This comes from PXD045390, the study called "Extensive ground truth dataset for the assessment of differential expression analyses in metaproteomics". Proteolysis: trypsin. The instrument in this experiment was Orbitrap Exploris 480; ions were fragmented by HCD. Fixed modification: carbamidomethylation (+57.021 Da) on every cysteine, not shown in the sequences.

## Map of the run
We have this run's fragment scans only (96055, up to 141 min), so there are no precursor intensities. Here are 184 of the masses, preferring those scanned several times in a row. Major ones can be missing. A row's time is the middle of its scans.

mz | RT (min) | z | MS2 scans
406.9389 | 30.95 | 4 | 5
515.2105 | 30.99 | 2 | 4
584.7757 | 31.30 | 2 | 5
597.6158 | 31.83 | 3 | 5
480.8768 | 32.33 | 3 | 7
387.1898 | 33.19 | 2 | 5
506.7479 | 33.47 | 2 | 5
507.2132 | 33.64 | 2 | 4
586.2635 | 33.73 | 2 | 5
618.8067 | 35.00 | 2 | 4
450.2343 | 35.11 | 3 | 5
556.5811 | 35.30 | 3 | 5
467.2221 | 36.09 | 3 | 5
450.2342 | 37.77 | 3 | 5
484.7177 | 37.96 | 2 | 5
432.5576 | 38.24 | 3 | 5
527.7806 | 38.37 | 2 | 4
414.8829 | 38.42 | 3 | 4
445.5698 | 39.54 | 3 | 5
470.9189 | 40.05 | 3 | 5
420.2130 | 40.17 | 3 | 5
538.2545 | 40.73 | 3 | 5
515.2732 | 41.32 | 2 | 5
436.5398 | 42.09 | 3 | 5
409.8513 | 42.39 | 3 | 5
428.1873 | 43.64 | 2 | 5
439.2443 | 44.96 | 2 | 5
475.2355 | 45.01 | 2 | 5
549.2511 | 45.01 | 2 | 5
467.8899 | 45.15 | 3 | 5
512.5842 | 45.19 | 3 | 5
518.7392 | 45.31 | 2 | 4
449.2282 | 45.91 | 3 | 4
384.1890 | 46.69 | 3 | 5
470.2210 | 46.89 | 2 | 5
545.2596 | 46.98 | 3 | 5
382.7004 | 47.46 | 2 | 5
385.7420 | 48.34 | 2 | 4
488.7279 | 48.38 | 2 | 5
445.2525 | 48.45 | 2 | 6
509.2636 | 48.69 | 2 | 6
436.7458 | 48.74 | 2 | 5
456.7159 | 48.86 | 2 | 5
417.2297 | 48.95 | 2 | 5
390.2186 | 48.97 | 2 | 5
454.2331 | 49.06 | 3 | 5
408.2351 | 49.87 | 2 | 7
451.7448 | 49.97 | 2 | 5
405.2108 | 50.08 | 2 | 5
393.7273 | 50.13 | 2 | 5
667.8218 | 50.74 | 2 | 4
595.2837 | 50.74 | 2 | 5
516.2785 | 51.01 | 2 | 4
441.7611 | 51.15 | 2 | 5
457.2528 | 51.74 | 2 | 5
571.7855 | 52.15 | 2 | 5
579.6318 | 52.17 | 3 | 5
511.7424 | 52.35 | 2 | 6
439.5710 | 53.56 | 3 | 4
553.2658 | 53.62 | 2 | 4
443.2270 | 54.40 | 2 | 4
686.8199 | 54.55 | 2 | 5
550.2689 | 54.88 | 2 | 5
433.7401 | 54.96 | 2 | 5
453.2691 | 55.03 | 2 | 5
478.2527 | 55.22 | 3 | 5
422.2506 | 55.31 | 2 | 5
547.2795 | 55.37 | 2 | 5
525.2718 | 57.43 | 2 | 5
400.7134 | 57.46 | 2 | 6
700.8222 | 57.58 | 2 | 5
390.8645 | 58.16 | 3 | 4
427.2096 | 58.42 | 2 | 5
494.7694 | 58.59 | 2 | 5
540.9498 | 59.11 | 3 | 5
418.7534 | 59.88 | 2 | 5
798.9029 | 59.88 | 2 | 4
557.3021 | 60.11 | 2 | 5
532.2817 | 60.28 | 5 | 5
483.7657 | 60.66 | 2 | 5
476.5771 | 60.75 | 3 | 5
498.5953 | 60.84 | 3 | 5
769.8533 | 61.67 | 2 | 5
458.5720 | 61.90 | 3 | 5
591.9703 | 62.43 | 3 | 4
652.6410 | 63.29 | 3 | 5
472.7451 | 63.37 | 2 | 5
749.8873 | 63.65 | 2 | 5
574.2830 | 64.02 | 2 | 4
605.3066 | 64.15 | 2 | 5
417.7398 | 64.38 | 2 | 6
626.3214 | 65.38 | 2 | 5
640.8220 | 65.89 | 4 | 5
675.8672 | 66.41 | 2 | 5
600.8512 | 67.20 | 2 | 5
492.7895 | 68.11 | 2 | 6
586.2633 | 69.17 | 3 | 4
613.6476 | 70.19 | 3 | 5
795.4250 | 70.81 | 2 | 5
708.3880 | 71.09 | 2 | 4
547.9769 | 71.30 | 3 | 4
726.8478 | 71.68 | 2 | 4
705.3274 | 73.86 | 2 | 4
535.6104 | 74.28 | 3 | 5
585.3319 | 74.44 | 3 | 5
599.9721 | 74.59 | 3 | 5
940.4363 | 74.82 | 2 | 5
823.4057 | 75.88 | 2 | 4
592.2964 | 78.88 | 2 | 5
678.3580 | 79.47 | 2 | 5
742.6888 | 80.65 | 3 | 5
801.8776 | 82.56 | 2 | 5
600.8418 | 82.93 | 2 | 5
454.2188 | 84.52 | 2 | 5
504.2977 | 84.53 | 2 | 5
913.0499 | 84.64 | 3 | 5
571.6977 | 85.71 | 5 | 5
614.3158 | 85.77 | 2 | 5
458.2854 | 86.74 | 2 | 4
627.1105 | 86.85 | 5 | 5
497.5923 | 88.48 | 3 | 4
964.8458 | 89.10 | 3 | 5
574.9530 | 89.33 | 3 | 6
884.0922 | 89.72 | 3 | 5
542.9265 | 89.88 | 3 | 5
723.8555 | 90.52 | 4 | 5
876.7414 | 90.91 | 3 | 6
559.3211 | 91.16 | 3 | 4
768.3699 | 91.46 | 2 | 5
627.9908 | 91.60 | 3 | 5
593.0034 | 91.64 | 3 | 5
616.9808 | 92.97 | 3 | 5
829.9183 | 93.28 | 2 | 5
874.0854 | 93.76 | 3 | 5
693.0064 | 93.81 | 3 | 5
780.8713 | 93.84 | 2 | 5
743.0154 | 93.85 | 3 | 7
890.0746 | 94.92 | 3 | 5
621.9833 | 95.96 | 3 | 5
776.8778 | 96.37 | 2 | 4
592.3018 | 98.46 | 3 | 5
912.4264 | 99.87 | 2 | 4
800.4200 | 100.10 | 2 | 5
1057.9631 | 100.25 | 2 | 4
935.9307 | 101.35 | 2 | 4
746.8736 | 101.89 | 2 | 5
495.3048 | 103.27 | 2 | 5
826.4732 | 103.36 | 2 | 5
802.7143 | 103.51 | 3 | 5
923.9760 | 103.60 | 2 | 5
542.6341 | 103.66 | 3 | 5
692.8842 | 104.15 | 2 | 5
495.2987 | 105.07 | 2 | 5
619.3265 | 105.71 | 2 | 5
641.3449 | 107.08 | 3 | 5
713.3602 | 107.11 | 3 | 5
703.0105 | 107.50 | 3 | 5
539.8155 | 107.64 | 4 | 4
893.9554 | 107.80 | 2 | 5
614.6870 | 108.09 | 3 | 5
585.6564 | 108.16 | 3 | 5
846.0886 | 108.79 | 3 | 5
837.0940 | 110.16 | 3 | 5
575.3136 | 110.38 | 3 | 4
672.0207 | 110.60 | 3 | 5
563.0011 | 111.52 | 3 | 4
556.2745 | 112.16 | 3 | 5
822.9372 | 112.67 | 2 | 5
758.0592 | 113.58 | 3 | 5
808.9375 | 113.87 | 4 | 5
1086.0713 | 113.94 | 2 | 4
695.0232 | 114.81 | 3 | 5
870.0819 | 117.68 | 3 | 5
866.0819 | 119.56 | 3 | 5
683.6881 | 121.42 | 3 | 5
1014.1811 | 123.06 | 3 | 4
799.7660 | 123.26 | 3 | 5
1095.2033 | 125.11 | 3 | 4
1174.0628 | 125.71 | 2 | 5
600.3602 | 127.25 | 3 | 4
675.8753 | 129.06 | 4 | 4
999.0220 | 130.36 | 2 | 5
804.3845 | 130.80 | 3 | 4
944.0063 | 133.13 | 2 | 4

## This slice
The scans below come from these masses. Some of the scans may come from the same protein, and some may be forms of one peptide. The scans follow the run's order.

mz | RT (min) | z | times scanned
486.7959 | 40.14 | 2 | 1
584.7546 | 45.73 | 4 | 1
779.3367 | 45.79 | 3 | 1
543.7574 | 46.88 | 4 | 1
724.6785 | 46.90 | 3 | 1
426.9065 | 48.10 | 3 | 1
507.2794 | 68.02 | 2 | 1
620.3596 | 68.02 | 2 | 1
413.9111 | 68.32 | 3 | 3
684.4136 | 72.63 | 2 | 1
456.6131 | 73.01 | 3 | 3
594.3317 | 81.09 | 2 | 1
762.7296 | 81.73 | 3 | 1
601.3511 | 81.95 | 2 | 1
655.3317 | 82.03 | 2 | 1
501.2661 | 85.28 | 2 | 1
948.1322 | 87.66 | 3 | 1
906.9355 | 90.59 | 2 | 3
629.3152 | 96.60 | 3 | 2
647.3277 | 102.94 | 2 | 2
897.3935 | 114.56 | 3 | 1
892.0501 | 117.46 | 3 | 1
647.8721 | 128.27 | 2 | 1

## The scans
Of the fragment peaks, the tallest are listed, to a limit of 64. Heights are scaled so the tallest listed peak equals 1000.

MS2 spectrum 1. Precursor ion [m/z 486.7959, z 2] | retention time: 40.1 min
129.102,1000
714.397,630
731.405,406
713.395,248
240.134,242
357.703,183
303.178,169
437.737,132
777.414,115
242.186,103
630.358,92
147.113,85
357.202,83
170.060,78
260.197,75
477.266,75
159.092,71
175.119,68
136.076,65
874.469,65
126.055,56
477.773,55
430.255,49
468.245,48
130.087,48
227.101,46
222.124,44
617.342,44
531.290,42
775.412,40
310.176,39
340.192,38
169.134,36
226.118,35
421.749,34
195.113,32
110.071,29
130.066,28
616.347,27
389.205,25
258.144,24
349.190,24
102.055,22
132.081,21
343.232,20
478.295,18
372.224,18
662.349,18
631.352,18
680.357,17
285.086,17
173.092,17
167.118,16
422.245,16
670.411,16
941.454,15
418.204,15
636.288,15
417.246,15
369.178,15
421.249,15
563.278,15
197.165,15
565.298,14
Putative peptide: LKTVIDQR
Confidence: 99%
Annotated peaks: 175.12 -> y1, 242.19 -> b2, 303.18 -> y2, 343.23 -> b3, 357.20 -> y6-H2O²⁺, 418.20 -> y3, 421.25 -> y7-H2O²⁺, 430.26 -> y7²⁺, 531.29 -> y4, 630.36 -> y5, 670.41 -> b6, 713.40 -> y6-H2O, 731.41 -> y6

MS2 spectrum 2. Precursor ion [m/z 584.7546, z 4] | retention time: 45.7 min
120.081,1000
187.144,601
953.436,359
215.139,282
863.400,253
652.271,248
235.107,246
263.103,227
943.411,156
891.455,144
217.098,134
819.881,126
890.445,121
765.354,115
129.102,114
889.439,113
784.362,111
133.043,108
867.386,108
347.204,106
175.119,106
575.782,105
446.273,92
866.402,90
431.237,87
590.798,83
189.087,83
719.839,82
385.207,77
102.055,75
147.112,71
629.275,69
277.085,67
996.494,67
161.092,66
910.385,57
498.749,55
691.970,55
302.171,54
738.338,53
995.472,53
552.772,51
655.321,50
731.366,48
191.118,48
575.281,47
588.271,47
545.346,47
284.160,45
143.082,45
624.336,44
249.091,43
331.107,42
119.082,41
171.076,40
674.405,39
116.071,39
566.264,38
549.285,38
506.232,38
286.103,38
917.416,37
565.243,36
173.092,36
Putative peptide: FDSTCSAEEEGKKECFGGAAR
Confidence: 99%
Annotated peaks: 102.06 -> imm E, 120.08 -> imm F, 133.04 -> imm C(cam), 175.12 -> y1, 235.11 -> a2, 263.10 -> b2, 431.24 -> y5, 590.80 -> y11²⁺, 629.28 -> y17³⁺, 655.32 -> y12²⁺, 691.97 -> y19³⁺, 719.84 -> y13²⁺, 738.34 -> y7, 784.36 -> y14²⁺, 819.88 -> y15²⁺, 863.40 -> y16²⁺, 867.39 -> y8, 943.41 -> y17²⁺, 995.47 -> y9
Probable co-eluting peptide: TLSTISNEM(ox)R, charge 2, m/z 584.29; its peaks: 215.14 -> b2, 302.17 -> b3, 565.24 -> y4, 652.27 -> y5, 765.35 -> y6, 866.40 -> y7, 953.44 -> y8

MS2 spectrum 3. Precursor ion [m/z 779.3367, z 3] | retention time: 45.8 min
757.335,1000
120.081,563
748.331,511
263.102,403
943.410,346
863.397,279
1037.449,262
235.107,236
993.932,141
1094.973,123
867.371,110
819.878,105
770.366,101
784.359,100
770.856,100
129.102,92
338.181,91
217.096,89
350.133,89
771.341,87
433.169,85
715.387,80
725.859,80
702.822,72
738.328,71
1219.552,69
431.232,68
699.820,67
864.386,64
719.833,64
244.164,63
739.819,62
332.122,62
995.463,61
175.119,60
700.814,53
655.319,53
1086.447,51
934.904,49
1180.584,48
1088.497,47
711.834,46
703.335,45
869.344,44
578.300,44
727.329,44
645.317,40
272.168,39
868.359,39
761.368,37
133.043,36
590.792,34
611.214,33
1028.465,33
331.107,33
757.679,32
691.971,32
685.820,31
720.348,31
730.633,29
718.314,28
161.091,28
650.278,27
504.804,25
Same neutral mass as scan 2, at another charge and at about the same time. Recurring here: that scan's y11²⁺, y12²⁺, y13²⁺, y14²⁺, y15²⁺, y16²⁺, y17²⁺ and y19³⁺.
Putative peptide: FDSTCSAEEEGKKECFGGAAR
Confidence: 99%
Annotated peaks: 120.08 -> imm F, 133.04 -> imm C(cam), 175.12 -> y1, 235.11 -> a2, 263.10 -> b2, 332.12 -> b3-H2O, 350.13 -> b3, 431.23 -> y5, 433.17 -> b4-H2O, 578.30 -> y6, 590.79 -> y11²⁺, 611.21 -> b5, 655.32 -> y12²⁺, 691.97 -> y19³⁺, 719.83 -> y13²⁺, 738.33 -> y7, 784.36 -> y14²⁺, 819.88 -> y15²⁺, 863.40 -> y16²⁺, 867.37 -> y8, 934.90 -> y17-NH3²⁺, 943.41 -> y17²⁺, 993.93 -> y18²⁺, 995.46 -> y9, 1028.47 -> y19-H2O²⁺, 1037.45 -> y19²⁺, 1086.45 -> y20-NH3²⁺, 1094.97 -> y20²⁺, 1180.58 -> y11

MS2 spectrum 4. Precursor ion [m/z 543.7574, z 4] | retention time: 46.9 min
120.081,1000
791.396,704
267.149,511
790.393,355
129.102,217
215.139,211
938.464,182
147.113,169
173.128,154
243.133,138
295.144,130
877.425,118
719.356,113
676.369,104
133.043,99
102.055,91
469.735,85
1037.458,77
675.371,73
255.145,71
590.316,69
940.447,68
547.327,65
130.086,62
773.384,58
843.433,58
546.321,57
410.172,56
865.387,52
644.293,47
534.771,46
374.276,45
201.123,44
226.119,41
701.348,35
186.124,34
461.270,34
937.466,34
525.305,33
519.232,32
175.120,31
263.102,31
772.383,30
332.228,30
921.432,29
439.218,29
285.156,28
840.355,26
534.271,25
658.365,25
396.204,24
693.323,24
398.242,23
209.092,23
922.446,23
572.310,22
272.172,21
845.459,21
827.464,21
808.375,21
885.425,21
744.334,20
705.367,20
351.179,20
Putative peptide: IESINKFDSTCSAEEEGKK
Confidence: 99%
Annotated peaks: 102.06 -> imm E, 120.08 -> imm F, 129.10 -> y1-H2O, 130.09 -> y1-NH3, 133.04 -> imm C(cam), 147.11 -> y1, 173.13 -> int(SI-CO), 186.12 -> int(GK), 201.12 -> int(SI), 215.14 -> a2, 243.13 -> b2, 263.10 -> int(FD), 332.23 -> y3, 351.18 -> y6-H2O²⁺, 439.22 -> y8²⁺, 461.27 -> y4, 519.23 -> y9²⁺, 572.31 -> y5-H2O, 590.32 -> y5, 701.35 -> y6-H2O, 719.36 -> y6, 772.38 -> y7-H2O, 790.39 -> y7, 808.38 -> y14²⁺, 865.39 -> y15²⁺, 877.43 -> y8, 1037.46 -> y9
Probable co-eluting peptide: FFDEGDKVK, charge 2, m/z 542.77; its peaks: 295.14 -> b2, 374.28 -> y3, 410.17 -> b3, 546.32 -> y5, 675.37 -> y6, 937.47 -> y8

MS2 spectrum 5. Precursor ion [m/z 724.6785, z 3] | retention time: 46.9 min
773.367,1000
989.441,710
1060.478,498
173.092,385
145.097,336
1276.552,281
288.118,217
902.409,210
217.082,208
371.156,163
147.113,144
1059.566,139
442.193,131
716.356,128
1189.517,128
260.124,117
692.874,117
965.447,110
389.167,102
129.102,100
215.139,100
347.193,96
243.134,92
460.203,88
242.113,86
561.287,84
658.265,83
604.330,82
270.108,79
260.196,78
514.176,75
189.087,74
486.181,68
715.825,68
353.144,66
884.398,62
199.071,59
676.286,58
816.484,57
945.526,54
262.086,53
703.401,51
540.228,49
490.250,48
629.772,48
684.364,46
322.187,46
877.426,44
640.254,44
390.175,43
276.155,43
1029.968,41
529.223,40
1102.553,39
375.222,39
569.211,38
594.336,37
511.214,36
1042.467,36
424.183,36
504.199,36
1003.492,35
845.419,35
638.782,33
Same neutral mass as scan 4, in a different charge state and at about the same time. Shared peaks include that scan's b2, y1 and y8.
Putative peptide: IESINKFDSTCSAEEEGKK
Confidence: 60%
Annotated peaks: 129.10 -> y1-H2O, 147.11 -> y1, 215.14 -> a2, 243.13 -> b2, 773.37 -> y7-NH3, 877.43 -> y8, 965.45 -> y17²⁺, 1029.97 -> y18²⁺
Probable co-eluting peptide: TASEASEPDADDIK, charge 2, m/z 724.82; its peaks: 173.09 -> b2, 260.12 -> b3, 260.20 -> y2, 375.22 -> y3, 389.17 -> b4, 460.20 -> b5, 490.25 -> y4, 561.29 -> y5, 902.41 -> y8, 989.44 -> y9, 1060.48 -> y10, 1189.52 -> y11, 1276.55 -> y12

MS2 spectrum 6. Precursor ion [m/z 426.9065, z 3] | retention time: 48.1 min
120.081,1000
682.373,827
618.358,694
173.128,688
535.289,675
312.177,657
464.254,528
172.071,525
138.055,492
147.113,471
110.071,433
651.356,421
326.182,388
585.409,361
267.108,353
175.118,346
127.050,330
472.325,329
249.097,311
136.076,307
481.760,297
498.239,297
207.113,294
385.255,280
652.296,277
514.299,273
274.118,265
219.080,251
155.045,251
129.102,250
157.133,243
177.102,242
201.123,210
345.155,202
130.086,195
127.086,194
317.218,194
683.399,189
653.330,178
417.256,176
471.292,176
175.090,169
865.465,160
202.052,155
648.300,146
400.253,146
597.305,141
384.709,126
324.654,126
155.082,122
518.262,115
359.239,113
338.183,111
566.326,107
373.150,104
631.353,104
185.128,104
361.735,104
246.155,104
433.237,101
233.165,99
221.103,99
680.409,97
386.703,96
Putative peptide: FLRPPAVADHR
Confidence: 50%
Other possibilities: FIRPPAVADHR, 50%
Leucine and isoleucine cannot be told apart here.
Annotated peaks, assuming the first: 110.07 -> imm H, 120.08 -> imm F, 175.12 -> y1, 233.17 -> a2, 312.18 -> y2, 417.26 -> b3, 498.24 -> y4, 566.33 -> y10²⁺, 597.31 -> y5

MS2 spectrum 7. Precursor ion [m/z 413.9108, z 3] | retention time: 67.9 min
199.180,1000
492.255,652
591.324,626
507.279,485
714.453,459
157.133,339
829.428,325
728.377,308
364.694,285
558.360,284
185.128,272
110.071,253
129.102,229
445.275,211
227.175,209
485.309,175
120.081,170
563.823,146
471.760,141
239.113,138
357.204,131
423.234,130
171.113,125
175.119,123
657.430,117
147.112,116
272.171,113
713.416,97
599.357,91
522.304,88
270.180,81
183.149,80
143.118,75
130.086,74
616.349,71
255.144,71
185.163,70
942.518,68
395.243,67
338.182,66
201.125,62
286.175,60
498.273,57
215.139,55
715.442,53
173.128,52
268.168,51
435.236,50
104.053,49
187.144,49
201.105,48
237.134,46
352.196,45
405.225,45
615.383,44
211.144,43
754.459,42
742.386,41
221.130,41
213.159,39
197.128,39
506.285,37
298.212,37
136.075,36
Putative peptide: IIALTHVGYPR
Confidence: 99%
Annotated peaks: 110.07 -> imm H, 136.08 -> imm Y, 157.13 -> int(IA-CO), 175.12 -> y1, 185.13 -> int(IA), 187.14 -> int(LT-CO), 197.13 -> int(LT-H2O), 199.18 -> a2, 215.14 -> int(LT), 227.18 -> b2, 237.13 -> int(HV), 239.11 -> int(TH), 255.14 -> y2-NH3, 272.17 -> y2, 286.18 -> int(ALT), 298.21 -> b3, 338.18 -> int(THV), 352.20 -> int(LTH), 364.69 -> y6²⁺, 423.23 -> int(ALTH), 435.24 -> y3, 471.76 -> y8²⁺, 492.26 -> y4, 498.27 -> y9-H2O²⁺, 507.28 -> y9²⁺, 563.82 -> y10²⁺, 591.32 -> y5, 728.38 -> y6, 829.43 -> y7, 942.52 -> y8

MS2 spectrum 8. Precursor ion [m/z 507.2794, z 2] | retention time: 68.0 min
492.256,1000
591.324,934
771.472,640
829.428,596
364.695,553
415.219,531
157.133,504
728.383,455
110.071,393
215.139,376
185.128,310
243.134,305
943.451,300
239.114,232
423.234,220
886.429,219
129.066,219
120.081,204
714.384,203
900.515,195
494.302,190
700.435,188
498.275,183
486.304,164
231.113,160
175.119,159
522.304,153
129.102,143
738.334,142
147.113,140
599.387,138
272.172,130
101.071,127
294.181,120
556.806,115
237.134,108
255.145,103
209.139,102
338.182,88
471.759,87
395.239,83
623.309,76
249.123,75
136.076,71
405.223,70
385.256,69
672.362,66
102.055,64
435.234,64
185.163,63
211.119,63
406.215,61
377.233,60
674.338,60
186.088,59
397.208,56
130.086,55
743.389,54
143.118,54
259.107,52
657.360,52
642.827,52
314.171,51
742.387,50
Compared with scan 7, the neutral mass is about 226.17 Da lighter. The peaks in common include that scan's y2, y3, y4, y5, y6, y6²⁺, y7 and y8²⁺.
Putative peptide: ALTHVGYPR
Confidence: 99%
Annotated peaks: 110.07 -> imm H, 136.08 -> imm Y, 157.13 -> a2, 175.12 -> y1, 185.13 -> b2, 209.14 -> int(HV-CO), 211.12 -> int(TH-CO), 215.14 -> int(LT), 237.13 -> int(HV), 239.11 -> int(TH), 255.15 -> y2-NH3, 272.17 -> y2, 338.18 -> int(THV), 364.70 -> y6²⁺, 395.24 -> a4, 405.22 -> b4-H2O, 406.22 -> y7-H2O²⁺, 415.22 -> y7²⁺, 423.23 -> b4, 435.23 -> y3, 471.76 -> y8²⁺, 492.26 -> y4, 498.28 -> precursor-H2O²⁺, 522.30 -> b5, 591.32 -> y5, 728.38 -> y6, 742.39 -> b7, 829.43 -> y7

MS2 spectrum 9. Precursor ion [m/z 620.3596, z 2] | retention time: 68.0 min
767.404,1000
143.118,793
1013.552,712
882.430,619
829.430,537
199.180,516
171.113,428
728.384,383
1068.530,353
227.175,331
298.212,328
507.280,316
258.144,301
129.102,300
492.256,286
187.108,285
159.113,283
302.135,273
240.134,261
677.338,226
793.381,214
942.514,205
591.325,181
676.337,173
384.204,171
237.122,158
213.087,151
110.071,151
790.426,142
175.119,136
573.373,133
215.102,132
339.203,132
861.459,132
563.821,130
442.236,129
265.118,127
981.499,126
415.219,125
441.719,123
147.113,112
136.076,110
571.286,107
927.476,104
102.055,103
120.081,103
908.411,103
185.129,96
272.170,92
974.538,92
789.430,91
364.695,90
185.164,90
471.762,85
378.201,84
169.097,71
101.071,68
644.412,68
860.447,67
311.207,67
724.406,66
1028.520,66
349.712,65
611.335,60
Same neutral mass as scan 7, in a different charge state and at about the same time. The peaks in common include scan 7's y5, y6, y6²⁺, y7, y8, y8²⁺, y9²⁺ and y10²⁺.
Putative peptide: IIALTHVGYPR
Confidence: 90%
Annotated peaks: 110.07 -> imm H, 136.08 -> imm Y, 175.12 -> y1, 199.18 -> a2, 227.18 -> b2, 272.17 -> y2, 298.21 -> b3, 364.70 -> y6²⁺, 415.22 -> y7²⁺, 471.76 -> y8²⁺, 492.26 -> y4, 507.28 -> y9²⁺, 563.82 -> y10²⁺, 591.33 -> y5, 728.38 -> y6, 829.43 -> y7, 942.51 -> y8, 1013.55 -> y9

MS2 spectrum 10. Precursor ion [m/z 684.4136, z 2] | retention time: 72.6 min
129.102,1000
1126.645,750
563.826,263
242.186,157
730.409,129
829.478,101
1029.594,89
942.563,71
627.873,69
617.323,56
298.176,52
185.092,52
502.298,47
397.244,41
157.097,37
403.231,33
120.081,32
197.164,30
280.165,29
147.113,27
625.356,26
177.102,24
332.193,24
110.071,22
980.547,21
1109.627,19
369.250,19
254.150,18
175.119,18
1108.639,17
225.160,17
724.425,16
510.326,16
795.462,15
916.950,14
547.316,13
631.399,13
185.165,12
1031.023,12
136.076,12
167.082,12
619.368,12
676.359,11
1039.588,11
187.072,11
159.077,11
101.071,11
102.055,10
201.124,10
Putative peptide: IKPSLVLDVAGQK
Confidence: 99%
Annotated peaks: 101.07 -> imm Q, 129.10 -> y1-H2O, 147.11 -> y1, 157.10 -> int(PS-CO), 167.08 -> int(PS-H2O), 185.09 -> int(PS), 201.12 -> int(SL), 225.16 -> b2-NH3, 242.19 -> b2, 280.17 -> int(PSL-H2O), 298.18 -> int(PSL), 332.19 -> y3, 397.24 -> int(PSLV), 403.23 -> y4, 502.30 -> y5, 510.33 -> int(PSLVL), 563.83 -> y11²⁺, 617.32 -> y6, 625.36 -> int(PSLVLD), 627.87 -> y12²⁺, 730.41 -> y7, 829.48 -> y8, 942.56 -> y9, 1029.59 -> y10, 1108.64 -> y11-H2O, 1109.63 -> y11-NH3, 1126.65 -> y11

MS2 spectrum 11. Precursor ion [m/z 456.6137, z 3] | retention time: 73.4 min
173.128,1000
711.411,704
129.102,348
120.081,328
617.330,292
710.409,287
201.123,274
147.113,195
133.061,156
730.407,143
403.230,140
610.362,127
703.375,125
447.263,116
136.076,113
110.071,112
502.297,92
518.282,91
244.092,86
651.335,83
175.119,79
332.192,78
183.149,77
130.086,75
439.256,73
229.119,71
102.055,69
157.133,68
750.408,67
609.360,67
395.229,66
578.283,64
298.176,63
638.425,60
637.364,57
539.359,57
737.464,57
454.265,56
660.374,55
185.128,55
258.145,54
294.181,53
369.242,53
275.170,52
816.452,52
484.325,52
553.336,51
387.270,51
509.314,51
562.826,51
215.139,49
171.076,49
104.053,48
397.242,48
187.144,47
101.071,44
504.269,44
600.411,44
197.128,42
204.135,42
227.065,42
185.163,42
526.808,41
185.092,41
Same neutral mass as scan 10, at another charge. Shared peaks include that scan's y1, y3, y4, y5, y6 and y7.
Putative peptide: IKPSLVLDVAGQK
Confidence: 99%
Annotated peaks: 101.07 -> imm Q, 129.10 -> y1-H2O, 130.09 -> y1-NH3, 147.11 -> y1, 258.15 -> y2-NH3, 275.17 -> y2, 332.19 -> y3, 403.23 -> y4, 502.30 -> y5, 539.36 -> b5, 617.33 -> y6, 638.43 -> b6, 730.41 -> y7

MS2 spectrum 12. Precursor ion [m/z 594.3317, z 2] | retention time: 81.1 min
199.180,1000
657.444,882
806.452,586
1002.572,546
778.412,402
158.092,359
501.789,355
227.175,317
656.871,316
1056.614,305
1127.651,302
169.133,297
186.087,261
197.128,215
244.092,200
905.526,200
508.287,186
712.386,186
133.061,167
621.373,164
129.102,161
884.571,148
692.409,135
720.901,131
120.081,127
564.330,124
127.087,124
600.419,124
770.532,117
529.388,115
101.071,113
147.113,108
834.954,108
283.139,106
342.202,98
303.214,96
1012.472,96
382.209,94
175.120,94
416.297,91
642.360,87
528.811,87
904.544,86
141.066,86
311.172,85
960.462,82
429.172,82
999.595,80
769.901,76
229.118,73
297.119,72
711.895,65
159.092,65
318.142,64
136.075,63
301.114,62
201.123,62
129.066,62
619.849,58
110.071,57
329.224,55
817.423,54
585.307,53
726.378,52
Putative peptide: NAPVNALGYLR
Confidence: 99%
Annotated peaks: 136.08 -> imm Y, 158.09 -> a2, 175.12 -> y1, 186.09 -> b2, 283.14 -> b3, 311.17 -> int(PVN), 382.21 -> b4, 501.79 -> y9²⁺, 508.29 -> y4, 621.37 -> y5, 692.41 -> y6, 806.45 -> y7, 905.53 -> y8, 1002.57 -> y9

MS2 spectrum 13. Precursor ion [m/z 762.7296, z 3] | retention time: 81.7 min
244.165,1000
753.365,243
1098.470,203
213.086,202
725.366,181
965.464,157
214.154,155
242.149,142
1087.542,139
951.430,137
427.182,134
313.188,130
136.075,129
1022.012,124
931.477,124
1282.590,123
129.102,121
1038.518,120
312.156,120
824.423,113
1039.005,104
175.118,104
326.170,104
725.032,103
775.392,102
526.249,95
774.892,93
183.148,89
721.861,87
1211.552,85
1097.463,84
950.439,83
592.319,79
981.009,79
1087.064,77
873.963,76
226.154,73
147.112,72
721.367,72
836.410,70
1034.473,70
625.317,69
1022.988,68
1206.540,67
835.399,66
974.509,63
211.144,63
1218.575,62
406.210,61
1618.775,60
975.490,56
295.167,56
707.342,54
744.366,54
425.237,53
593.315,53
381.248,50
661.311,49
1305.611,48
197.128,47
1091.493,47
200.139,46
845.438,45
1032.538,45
Putative peptide: IPDVDVVVGGHSHSLLSNTDPK
Confidence: 99%
Annotated peaks: 129.10 -> y1-H2O, 147.11 -> y1, 183.15 -> a2, 211.14 -> b2, 226.15 -> y2-H2O, 244.17 -> y2, 312.16 -> int(PDV), 326.17 -> b3, 425.24 -> b4, 427.18 -> int(PDVD), 526.25 -> int(PDVDV), 625.32 -> int(PDVDVV), 661.31 -> y6, 725.03 -> y21³⁺, 725.37 -> y14²⁺, 774.89 -> y15²⁺, 775.39 -> y15²⁺ 13C, 824.42 -> y16²⁺, 873.96 -> y17²⁺, 931.48 -> y18²⁺, 974.51 -> y9, 981.01 -> y19²⁺, 1022.01 -> b20²⁺, 1038.52 -> y20²⁺, 1087.06 -> y21²⁺
Probable co-eluting peptide: QLAIM(ox)DQDGFNVR, charge 2, m/z 761.87; its peaks: 175.12 -> y1, 242.15 -> b2, 313.19 -> b3, 592.32 -> y5, 707.34 -> y6, 835.40 -> y7, 1097.46 -> y9

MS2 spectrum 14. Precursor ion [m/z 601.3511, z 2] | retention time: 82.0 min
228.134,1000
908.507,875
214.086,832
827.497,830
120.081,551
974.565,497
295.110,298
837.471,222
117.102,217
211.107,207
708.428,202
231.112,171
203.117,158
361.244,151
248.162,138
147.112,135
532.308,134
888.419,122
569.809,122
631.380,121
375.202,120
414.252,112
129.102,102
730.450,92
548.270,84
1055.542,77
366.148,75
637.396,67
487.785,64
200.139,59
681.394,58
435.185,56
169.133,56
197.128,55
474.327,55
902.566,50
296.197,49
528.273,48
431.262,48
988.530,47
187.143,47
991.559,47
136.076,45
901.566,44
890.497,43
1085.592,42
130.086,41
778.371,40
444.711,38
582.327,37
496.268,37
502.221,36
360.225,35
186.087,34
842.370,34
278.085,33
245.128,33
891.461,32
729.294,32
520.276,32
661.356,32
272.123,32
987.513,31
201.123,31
Putative peptide: VQFPVVTANVK
Confidence: 99%
Annotated peaks: 120.08 -> imm F, 129.10 -> y1-H2O, 130.09 -> y1-NH3, 147.11 -> y1, 169.13 -> int(PV-CO), 186.09 -> int(AN), 197.13 -> int(PV), 200.14 -> a2, 201.12 -> int(VT), 211.11 -> b2-NH3, 228.13 -> b2, 245.13 -> int(FP), 296.20 -> int(PVV), 360.23 -> y3, 375.20 -> b3, 414.25 -> y8²⁺, 431.26 -> y4, 487.79 -> y9²⁺, 532.31 -> y5, 582.33 -> int(PVVTAN), 631.38 -> y6, 730.45 -> y7, 827.50 -> y8, 974.57 -> y9, 1085.59 -> y10-NH3
Probable co-eluting peptide: FM(ox)AEAYILTK, charge 2, m/z 601.81; its peaks: 248.16 -> y2, 295.11 -> b2, 361.24 -> y3, 366.15 -> b3, 474.33 -> y4, 708.43 -> y6, 729.29 -> b6, 837.47 -> y7, 842.37 -> b7, 908.51 -> y8, 1055.54 -> y9

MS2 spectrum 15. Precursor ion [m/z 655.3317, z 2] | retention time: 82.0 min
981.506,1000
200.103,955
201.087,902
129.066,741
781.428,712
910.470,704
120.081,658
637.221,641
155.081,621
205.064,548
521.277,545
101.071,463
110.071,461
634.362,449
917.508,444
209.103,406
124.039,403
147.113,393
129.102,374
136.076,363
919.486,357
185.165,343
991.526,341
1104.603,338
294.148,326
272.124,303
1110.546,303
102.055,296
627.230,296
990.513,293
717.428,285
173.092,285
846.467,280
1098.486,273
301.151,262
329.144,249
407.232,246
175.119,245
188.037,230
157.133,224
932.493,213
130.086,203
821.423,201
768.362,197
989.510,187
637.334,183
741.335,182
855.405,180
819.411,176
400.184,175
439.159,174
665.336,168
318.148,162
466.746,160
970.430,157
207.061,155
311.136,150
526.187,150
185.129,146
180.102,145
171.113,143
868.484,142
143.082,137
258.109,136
Putative peptide: GAAEAEFLNLM(ox)K
Confidence: 90%
Annotated peaks: 101.07 -> a2, 102.06 -> imm E, 120.08 -> imm F, 129.07 -> b2, 129.10 -> y1-H2O, 130.09 -> y1-NH3, 147.11 -> y1, 200.10 -> b3, 272.12 -> int(AAE), 294.15 -> y2, 301.15 -> a4, 311.14 -> b4-H2O, 329.14 -> b4, 400.18 -> b5, 407.23 -> y3, 521.28 -> y4, 634.36 -> y5, 717.43 -> y6-CH4SO, 781.43 -> y6, 846.47 -> y7-CH4SO, 910.47 -> y7, 917.51 -> y8-CH4SO, 981.51 -> y8, 1110.55 -> y9

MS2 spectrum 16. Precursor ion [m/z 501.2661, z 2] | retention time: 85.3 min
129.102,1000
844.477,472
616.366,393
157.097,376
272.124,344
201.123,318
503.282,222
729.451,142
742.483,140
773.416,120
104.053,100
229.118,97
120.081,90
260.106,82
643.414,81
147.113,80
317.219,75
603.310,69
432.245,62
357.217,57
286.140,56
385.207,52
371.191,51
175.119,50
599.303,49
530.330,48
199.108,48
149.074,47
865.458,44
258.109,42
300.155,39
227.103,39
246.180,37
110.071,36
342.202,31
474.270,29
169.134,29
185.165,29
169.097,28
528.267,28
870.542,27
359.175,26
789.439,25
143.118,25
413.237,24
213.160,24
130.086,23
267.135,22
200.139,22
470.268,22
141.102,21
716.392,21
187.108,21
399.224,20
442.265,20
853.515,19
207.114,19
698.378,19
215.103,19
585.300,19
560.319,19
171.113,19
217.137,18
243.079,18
Putative peptide: DLGLELEGR
Confidence: 75%
Annotated peaks: 175.12 -> y1, 201.12 -> a2, 229.12 -> b2, 286.14 -> b3, 399.22 -> b4, 474.27 -> y4, 528.27 -> b5, 585.30 -> y5-H2O, 603.31 -> y5, 698.38 -> y6-H2O, 716.39 -> y6, 773.42 -> y7
Probable co-eluting peptide: GVDILADAVK, charge 2, m/z 500.79; its peaks: 147.11 -> y1, 157.10 -> b2, 246.18 -> y2, 272.12 -> b3, 317.22 -> y3, 385.21 -> b4, 432.25 -> y4, 503.28 -> y5, 616.37 -> y6, 729.45 -> y7, 844.48 -> y8

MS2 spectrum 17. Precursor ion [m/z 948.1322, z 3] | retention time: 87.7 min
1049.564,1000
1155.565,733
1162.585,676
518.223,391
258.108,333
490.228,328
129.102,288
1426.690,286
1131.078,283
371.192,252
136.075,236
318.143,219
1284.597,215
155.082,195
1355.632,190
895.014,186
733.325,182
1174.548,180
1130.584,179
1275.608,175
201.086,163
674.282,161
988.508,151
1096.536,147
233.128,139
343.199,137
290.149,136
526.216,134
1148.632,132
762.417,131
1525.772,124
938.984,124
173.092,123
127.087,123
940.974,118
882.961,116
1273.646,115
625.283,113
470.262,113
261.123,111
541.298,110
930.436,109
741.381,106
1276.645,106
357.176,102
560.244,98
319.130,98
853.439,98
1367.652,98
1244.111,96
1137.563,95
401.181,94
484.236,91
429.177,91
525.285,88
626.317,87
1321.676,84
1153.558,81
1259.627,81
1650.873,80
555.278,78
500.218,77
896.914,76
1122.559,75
Putative peptide: AEGPYPTM(ox)VDNPGGYKVPVVQAASYSK at M+1
Confidence: 90%
Annotated peaks: 129.10 -> y1-H2O, 136.08 -> imm Y, 173.09 -> a2, 201.09 -> b2, 258.11 -> b3, 318.14 -> int(GPY), 484.24 -> y4, 490.23 -> a5, 500.22 -> b5-H2O, 518.22 -> b5, 525.29 -> y10²⁺, 555.28 -> y5, 626.32 -> y6, 674.28 -> int(PTM(ox)VDN), 853.44 -> y8, 882.96 -> y17²⁺, 896.91 -> b17²⁺, 1049.56 -> y10, 1130.58 -> y22-CH4SO²⁺, 1131.08 -> y22-CH4SO²⁺ 13C, 1148.63 -> y11, 1162.59 -> y22²⁺, 1244.11 -> y23²⁺, 1650.87 -> y16

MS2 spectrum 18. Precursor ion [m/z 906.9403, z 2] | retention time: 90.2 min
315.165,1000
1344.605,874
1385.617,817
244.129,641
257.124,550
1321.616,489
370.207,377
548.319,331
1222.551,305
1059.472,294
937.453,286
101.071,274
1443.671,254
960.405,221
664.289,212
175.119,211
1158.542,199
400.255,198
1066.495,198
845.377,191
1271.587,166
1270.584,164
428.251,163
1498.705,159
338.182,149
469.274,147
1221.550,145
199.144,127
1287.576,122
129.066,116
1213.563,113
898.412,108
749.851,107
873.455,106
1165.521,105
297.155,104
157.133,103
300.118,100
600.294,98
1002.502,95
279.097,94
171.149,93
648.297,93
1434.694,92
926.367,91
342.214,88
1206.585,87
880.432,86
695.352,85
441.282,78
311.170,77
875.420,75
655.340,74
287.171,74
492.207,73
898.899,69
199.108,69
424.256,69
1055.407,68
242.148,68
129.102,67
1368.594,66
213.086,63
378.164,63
Putative peptide: GAQLVGEVVDYQDTYR
Confidence: 99%
Annotated peaks: 101.07 -> a2, 129.07 -> b2, 175.12 -> y1, 257.12 -> b3, 338.18 -> y2, 342.21 -> a4, 370.21 -> b4, 378.16 -> int(VDY), 441.28 -> a5, 469.27 -> b5, 655.34 -> b7, 664.29 -> y11-NH3²⁺, 845.38 -> y6, 960.41 -> y7, 1059.47 -> y8, 1158.54 -> y9, 1287.58 -> y10, 1344.61 -> y11, 1443.67 -> y12

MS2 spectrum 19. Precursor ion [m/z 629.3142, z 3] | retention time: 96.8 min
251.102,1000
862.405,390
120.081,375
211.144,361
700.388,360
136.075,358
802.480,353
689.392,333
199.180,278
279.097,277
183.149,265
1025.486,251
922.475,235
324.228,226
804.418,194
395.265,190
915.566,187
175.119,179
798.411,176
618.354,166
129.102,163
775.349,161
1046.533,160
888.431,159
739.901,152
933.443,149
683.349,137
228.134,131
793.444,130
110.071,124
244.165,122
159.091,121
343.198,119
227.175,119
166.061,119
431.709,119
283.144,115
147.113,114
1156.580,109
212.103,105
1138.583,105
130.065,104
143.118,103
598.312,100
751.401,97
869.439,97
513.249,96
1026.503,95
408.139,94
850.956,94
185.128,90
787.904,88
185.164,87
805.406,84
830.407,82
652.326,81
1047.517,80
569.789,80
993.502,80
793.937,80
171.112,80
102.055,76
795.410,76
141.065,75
Putative peptide: DYELNILHINDFHSR
Confidence: 99%
Annotated peaks: 102.06 -> imm E, 110.07 -> imm H, 120.08 -> imm F, 136.08 -> imm Y, 175.12 -> y1, 251.10 -> a2, 279.10 -> b2, 408.14 -> b3, 513.25 -> y8²⁺, 569.79 -> y9²⁺, 683.35 -> y11²⁺, 739.90 -> y12²⁺, 775.35 -> y6, 795.41 -> y13-H2O²⁺, 804.42 -> y13²⁺, 888.43 -> y7, 1025.49 -> y8, 1138.58 -> y9

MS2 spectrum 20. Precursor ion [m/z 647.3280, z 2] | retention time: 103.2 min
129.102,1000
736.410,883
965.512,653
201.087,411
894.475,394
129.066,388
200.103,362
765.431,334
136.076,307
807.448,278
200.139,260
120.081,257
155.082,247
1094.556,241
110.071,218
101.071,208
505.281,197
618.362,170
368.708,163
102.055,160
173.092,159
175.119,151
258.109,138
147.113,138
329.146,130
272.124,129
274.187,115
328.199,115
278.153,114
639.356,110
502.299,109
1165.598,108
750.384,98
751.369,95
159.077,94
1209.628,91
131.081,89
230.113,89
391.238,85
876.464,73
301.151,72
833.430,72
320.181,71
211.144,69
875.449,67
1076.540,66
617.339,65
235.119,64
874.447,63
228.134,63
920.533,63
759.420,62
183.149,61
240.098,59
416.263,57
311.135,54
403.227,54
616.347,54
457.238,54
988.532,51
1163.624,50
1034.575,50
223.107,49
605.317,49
Against scan 15, this peptide measures about 16.01 Da lighter. Recurring here: scan 15's b2, b3, b4 and y1. Shifted by that mass: that scan's y4 to 505.28, y5 to 618.36, y6 to 765.43, y7 to 894.48, y8 to 965.51.
Putative peptide: GAAEAEFLNLMK
Confidence: 99%
Annotated peaks: 101.07 -> a2, 102.06 -> imm E, 120.08 -> imm F, 129.07 -> b2, 129.10 -> y1-H2O, 147.11 -> y1, 200.10 -> b3, 272.12 -> int(AAE), 278.15 -> y2, 301.15 -> a4, 311.14 -> b4-H2O, 329.15 -> b4, 391.24 -> y3, 505.28 -> y4, 618.36 -> y5, 765.43 -> y6, 876.46 -> y7-H2O, 894.48 -> y7, 965.51 -> y8, 1076.54 -> y9-H2O, 1094.56 -> y9, 1165.60 -> y10
Probable co-eluting peptide: AKQEPLTVFHSALENIAPHVEVR, charge 4, m/z 647.10; its peaks: 175.12 -> y1, 200.14 -> b2, 274.19 -> y2, 328.20 -> b3, 457.24 -> b4, 502.30 -> y4, 639.36 -> y5, 736.41 -> y6, 807.45 -> y7, 920.53 -> y8, 1034.58 -> y9, 1163.62 -> y10

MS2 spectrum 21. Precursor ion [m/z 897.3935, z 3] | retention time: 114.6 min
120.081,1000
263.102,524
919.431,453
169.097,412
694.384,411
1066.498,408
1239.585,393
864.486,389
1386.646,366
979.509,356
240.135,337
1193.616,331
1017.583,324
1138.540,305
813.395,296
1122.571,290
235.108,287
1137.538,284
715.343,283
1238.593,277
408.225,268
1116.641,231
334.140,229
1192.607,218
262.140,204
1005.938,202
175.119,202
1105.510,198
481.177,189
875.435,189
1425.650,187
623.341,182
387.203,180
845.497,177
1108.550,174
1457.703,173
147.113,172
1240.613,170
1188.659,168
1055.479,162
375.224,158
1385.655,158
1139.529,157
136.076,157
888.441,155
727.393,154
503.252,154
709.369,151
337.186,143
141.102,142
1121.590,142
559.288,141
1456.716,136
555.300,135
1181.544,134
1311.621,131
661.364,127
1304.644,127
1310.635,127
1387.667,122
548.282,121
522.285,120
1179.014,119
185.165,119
Putative peptide: FDAM(ox)TVGNHEFDDSEDGLATFLDK
Confidence: 99%
Annotated peaks: 120.08 -> imm F, 147.11 -> y1, 235.11 -> a2, 262.14 -> y2, 263.10 -> b2, 334.14 -> b3, 375.22 -> y3, 481.18 -> b4, 522.29 -> y4, 623.34 -> y5, 694.38 -> y6, 864.49 -> y8, 979.51 -> y9, 1105.51 -> y20²⁺, 1108.55 -> y10, 1179.01 -> y21²⁺, 1310.64 -> y12, 1425.65 -> y13

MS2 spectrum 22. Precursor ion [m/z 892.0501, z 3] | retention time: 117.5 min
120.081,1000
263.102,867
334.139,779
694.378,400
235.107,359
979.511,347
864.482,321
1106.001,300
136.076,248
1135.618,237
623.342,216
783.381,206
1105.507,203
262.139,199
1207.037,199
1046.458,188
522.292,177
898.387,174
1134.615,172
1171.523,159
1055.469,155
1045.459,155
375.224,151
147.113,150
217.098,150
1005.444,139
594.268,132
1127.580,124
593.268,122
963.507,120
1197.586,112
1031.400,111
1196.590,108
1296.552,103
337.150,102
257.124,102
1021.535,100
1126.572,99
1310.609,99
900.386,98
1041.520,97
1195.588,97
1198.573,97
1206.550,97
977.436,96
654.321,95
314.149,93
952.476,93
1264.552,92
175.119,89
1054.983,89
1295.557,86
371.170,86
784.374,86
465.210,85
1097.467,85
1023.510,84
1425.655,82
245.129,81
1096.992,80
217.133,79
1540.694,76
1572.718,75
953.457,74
Relative to scan 21, the neutral mass is about 16.03 Da lighter. The peaks in common include that scan's y4, y5, y6, y8, y9, y12, y13 and y20²⁺.
Putative peptide: FDAMTVGNHEFDDSEDGLATFLDK
Confidence: 90%
Annotated peaks: 120.08 -> imm F, 147.11 -> y1, 235.11 -> a2, 262.14 -> y2, 263.10 -> b2, 334.14 -> b3, 375.22 -> y3, 522.29 -> y4, 623.34 -> y5, 694.38 -> y6, 864.48 -> y8, 979.51 -> y9, 1005.44 -> y18²⁺, 1046.46 -> y19-NH3²⁺, 1054.98 -> y19²⁺, 1096.99 -> y20-NH3²⁺, 1105.51 -> y20²⁺, 1106.00 -> y20²⁺ 13C, 1195.59 -> y11, 1196.59 -> y11 13C, 1197.59 -> y11 13C2, 1206.55 -> y22²⁺, 1207.04 -> b22²⁺, 1264.55 -> b23²⁺, 1310.61 -> y12, 1425.66 -> y13, 1572.72 -> y14
Probable co-eluting peptide: SVSLPHTAVELPFSYFDETSYQR, charge 3, m/z 891.76; its peaks: 175.12 -> y1, 654.32 -> y5, 898.39 -> y7, 1021.54 -> b10, 1045.46 -> y8, 1134.62 -> b11, 1295.56 -> y10

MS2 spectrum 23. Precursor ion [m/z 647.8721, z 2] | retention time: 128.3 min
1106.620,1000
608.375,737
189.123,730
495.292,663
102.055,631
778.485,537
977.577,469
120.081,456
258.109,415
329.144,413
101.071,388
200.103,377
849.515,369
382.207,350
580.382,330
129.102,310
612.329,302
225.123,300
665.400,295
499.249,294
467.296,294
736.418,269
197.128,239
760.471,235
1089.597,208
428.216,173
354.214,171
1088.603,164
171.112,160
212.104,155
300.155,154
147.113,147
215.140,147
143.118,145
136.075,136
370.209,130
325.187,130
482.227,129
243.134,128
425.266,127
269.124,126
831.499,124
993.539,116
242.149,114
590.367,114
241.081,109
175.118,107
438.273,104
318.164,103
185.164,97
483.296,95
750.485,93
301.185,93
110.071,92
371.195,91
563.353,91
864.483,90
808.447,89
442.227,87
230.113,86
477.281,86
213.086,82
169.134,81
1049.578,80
Putative peptide: GPGGLLIGLAQELG
Confidence: 99%
Annotated peaks: 101.07 -> imm Q, 102.06 -> imm E, 171.11 -> y2-H2O, 189.12 -> y2, 200.10 -> int(AQ), 212.10 -> b3, 215.14 -> int(EL-CO), 225.12 -> int(EL-H2O), 230.11 -> int(QE-CO), 242.15 -> int(GLA), 243.13 -> int(EL), 258.11 -> int(QE), 269.12 -> b4, 300.16 -> y3-H2O, 318.16 -> y3, 325.19 -> int(PGGL), 329.14 -> int(AQE), 354.21 -> a5, 370.21 -> int(GLAQ), 371.20 -> int(QEL), 382.21 -> b5, 428.22 -> y4-H2O, 438.27 -> int(PGGLL), 442.23 -> int(LAQE), 467.30 -> a6, 477.28 -> b6-H2O, 495.29 -> b6, 499.25 -> y5-H2O, 580.38 -> a7, 590.37 -> b7-H2O, 608.38 -> b7, 612.33 -> y6-H2O, 665.40 -> b8, 750.49 -> a9, 760.47 -> b9-H2O, 778.49 -> b9, 831.50 -> b10-H2O, 849.52 -> b10, 977.58 -> b11, 1088.60 -> b12-H2O, 1089.60 -> b12-NH3, 1106.62 -> b12

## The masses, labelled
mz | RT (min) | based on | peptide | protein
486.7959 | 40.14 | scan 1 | LKTVIDQR | 5'-nucleotidase (Q1MBW9)
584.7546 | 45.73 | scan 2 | FDSTCSAEEEGKKECFGGAAR | 5'-nucleotidase (Q1MBW9)
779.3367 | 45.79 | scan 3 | FDSTCSAEEEGKKECFGGAAR | 5'-nucleotidase (Q1MBW9)
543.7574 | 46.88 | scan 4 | IESINKFDSTCSAEEEGKK | 5'-nucleotidase (Q1MBW9)
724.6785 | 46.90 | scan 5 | IESINKFDSTCSAEEEGKK (uncertain) | 5'-nucleotidase (Q1MBW9), if the peptide is right
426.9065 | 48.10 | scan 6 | FLRPPAVADHR (I or L uncertain) | VOC domain-containing protein (Q1MG90)
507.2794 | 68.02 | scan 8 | ALTHVGYPR | 5'-nucleotidase (Q1MBW9)
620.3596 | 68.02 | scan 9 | IIALTHVGYPR | 5'-nucleotidase (Q1MBW9)
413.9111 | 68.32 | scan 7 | IIALTHVGYPR | 5'-nucleotidase (Q1MBW9)
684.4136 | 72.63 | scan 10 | IKPSLVLDVAGQK | 5'-nucleotidase (Q1MBW9)
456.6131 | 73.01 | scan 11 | IKPSLVLDVAGQK | 5'-nucleotidase (Q1MBW9)
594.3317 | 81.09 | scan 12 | NAPVNALGYLR | VOC domain-containing protein (Q1MG90)
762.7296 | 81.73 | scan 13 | IPDVDVVVGGHSHSLLSNTDPK | 5'-nucleotidase (Q1MBW9)
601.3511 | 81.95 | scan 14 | VQFPVVTANVK | 5'-nucleotidase (Q1MBW9)
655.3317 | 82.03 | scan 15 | GAAEAEFLNLM(ox)K | 5'-nucleotidase (Q1MBW9)
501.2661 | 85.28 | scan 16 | DLGLELEGR (uncertain) | VOC domain-containing protein (Q1MG90), if the peptide is right
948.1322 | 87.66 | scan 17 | AEGPYPTM(ox)VDNPGGYKVPVVQAASYSK at M+1 | 5'-nucleotidase (Q1MBW9)
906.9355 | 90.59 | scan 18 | GAQLVGEVVDYQDTYR | VOC domain-containing protein (Q1MG90)
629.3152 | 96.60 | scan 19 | DYELNILHINDFHSR | 5'-nucleotidase (Q1MBW9)
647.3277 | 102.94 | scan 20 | GAAEAEFLNLMK | 5'-nucleotidase (Q1MBW9)
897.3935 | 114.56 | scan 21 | FDAM(ox)TVGNHEFDDSEDGLATFLDK | 5'-nucleotidase (Q1MBW9)
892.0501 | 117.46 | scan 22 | FDAMTVGNHEFDDSEDGLATFLDK | 5'-nucleotidase (Q1MBW9)
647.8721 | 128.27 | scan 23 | GPGGLLIGLAQELG | VOC domain-containing protein (Q1MG90)

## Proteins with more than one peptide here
- Scans 1, 2, 3, 4, 7, 8, 9, 10, 11, 13, 14, 15, 17, 19, 20, 21 and 22: 12 peptides of 5'-nucleotidase (RL4075, Q1MBW9, Rhizobium johnstonii). These scans cover residues 25-74, 103-149, 160-172, 217-227 and 235-283 of its 653 residues. Scan 5 may belong here too.
- Scans 6, 12, 18 and 23: 4 peptides of VOC domain-containing protein (RL2545, Q1MG90, Rhizobium johnstonii). These scans cover residues 71-92, 111-126 and 132-145 of its 145 residues. Scan 16 may belong here too.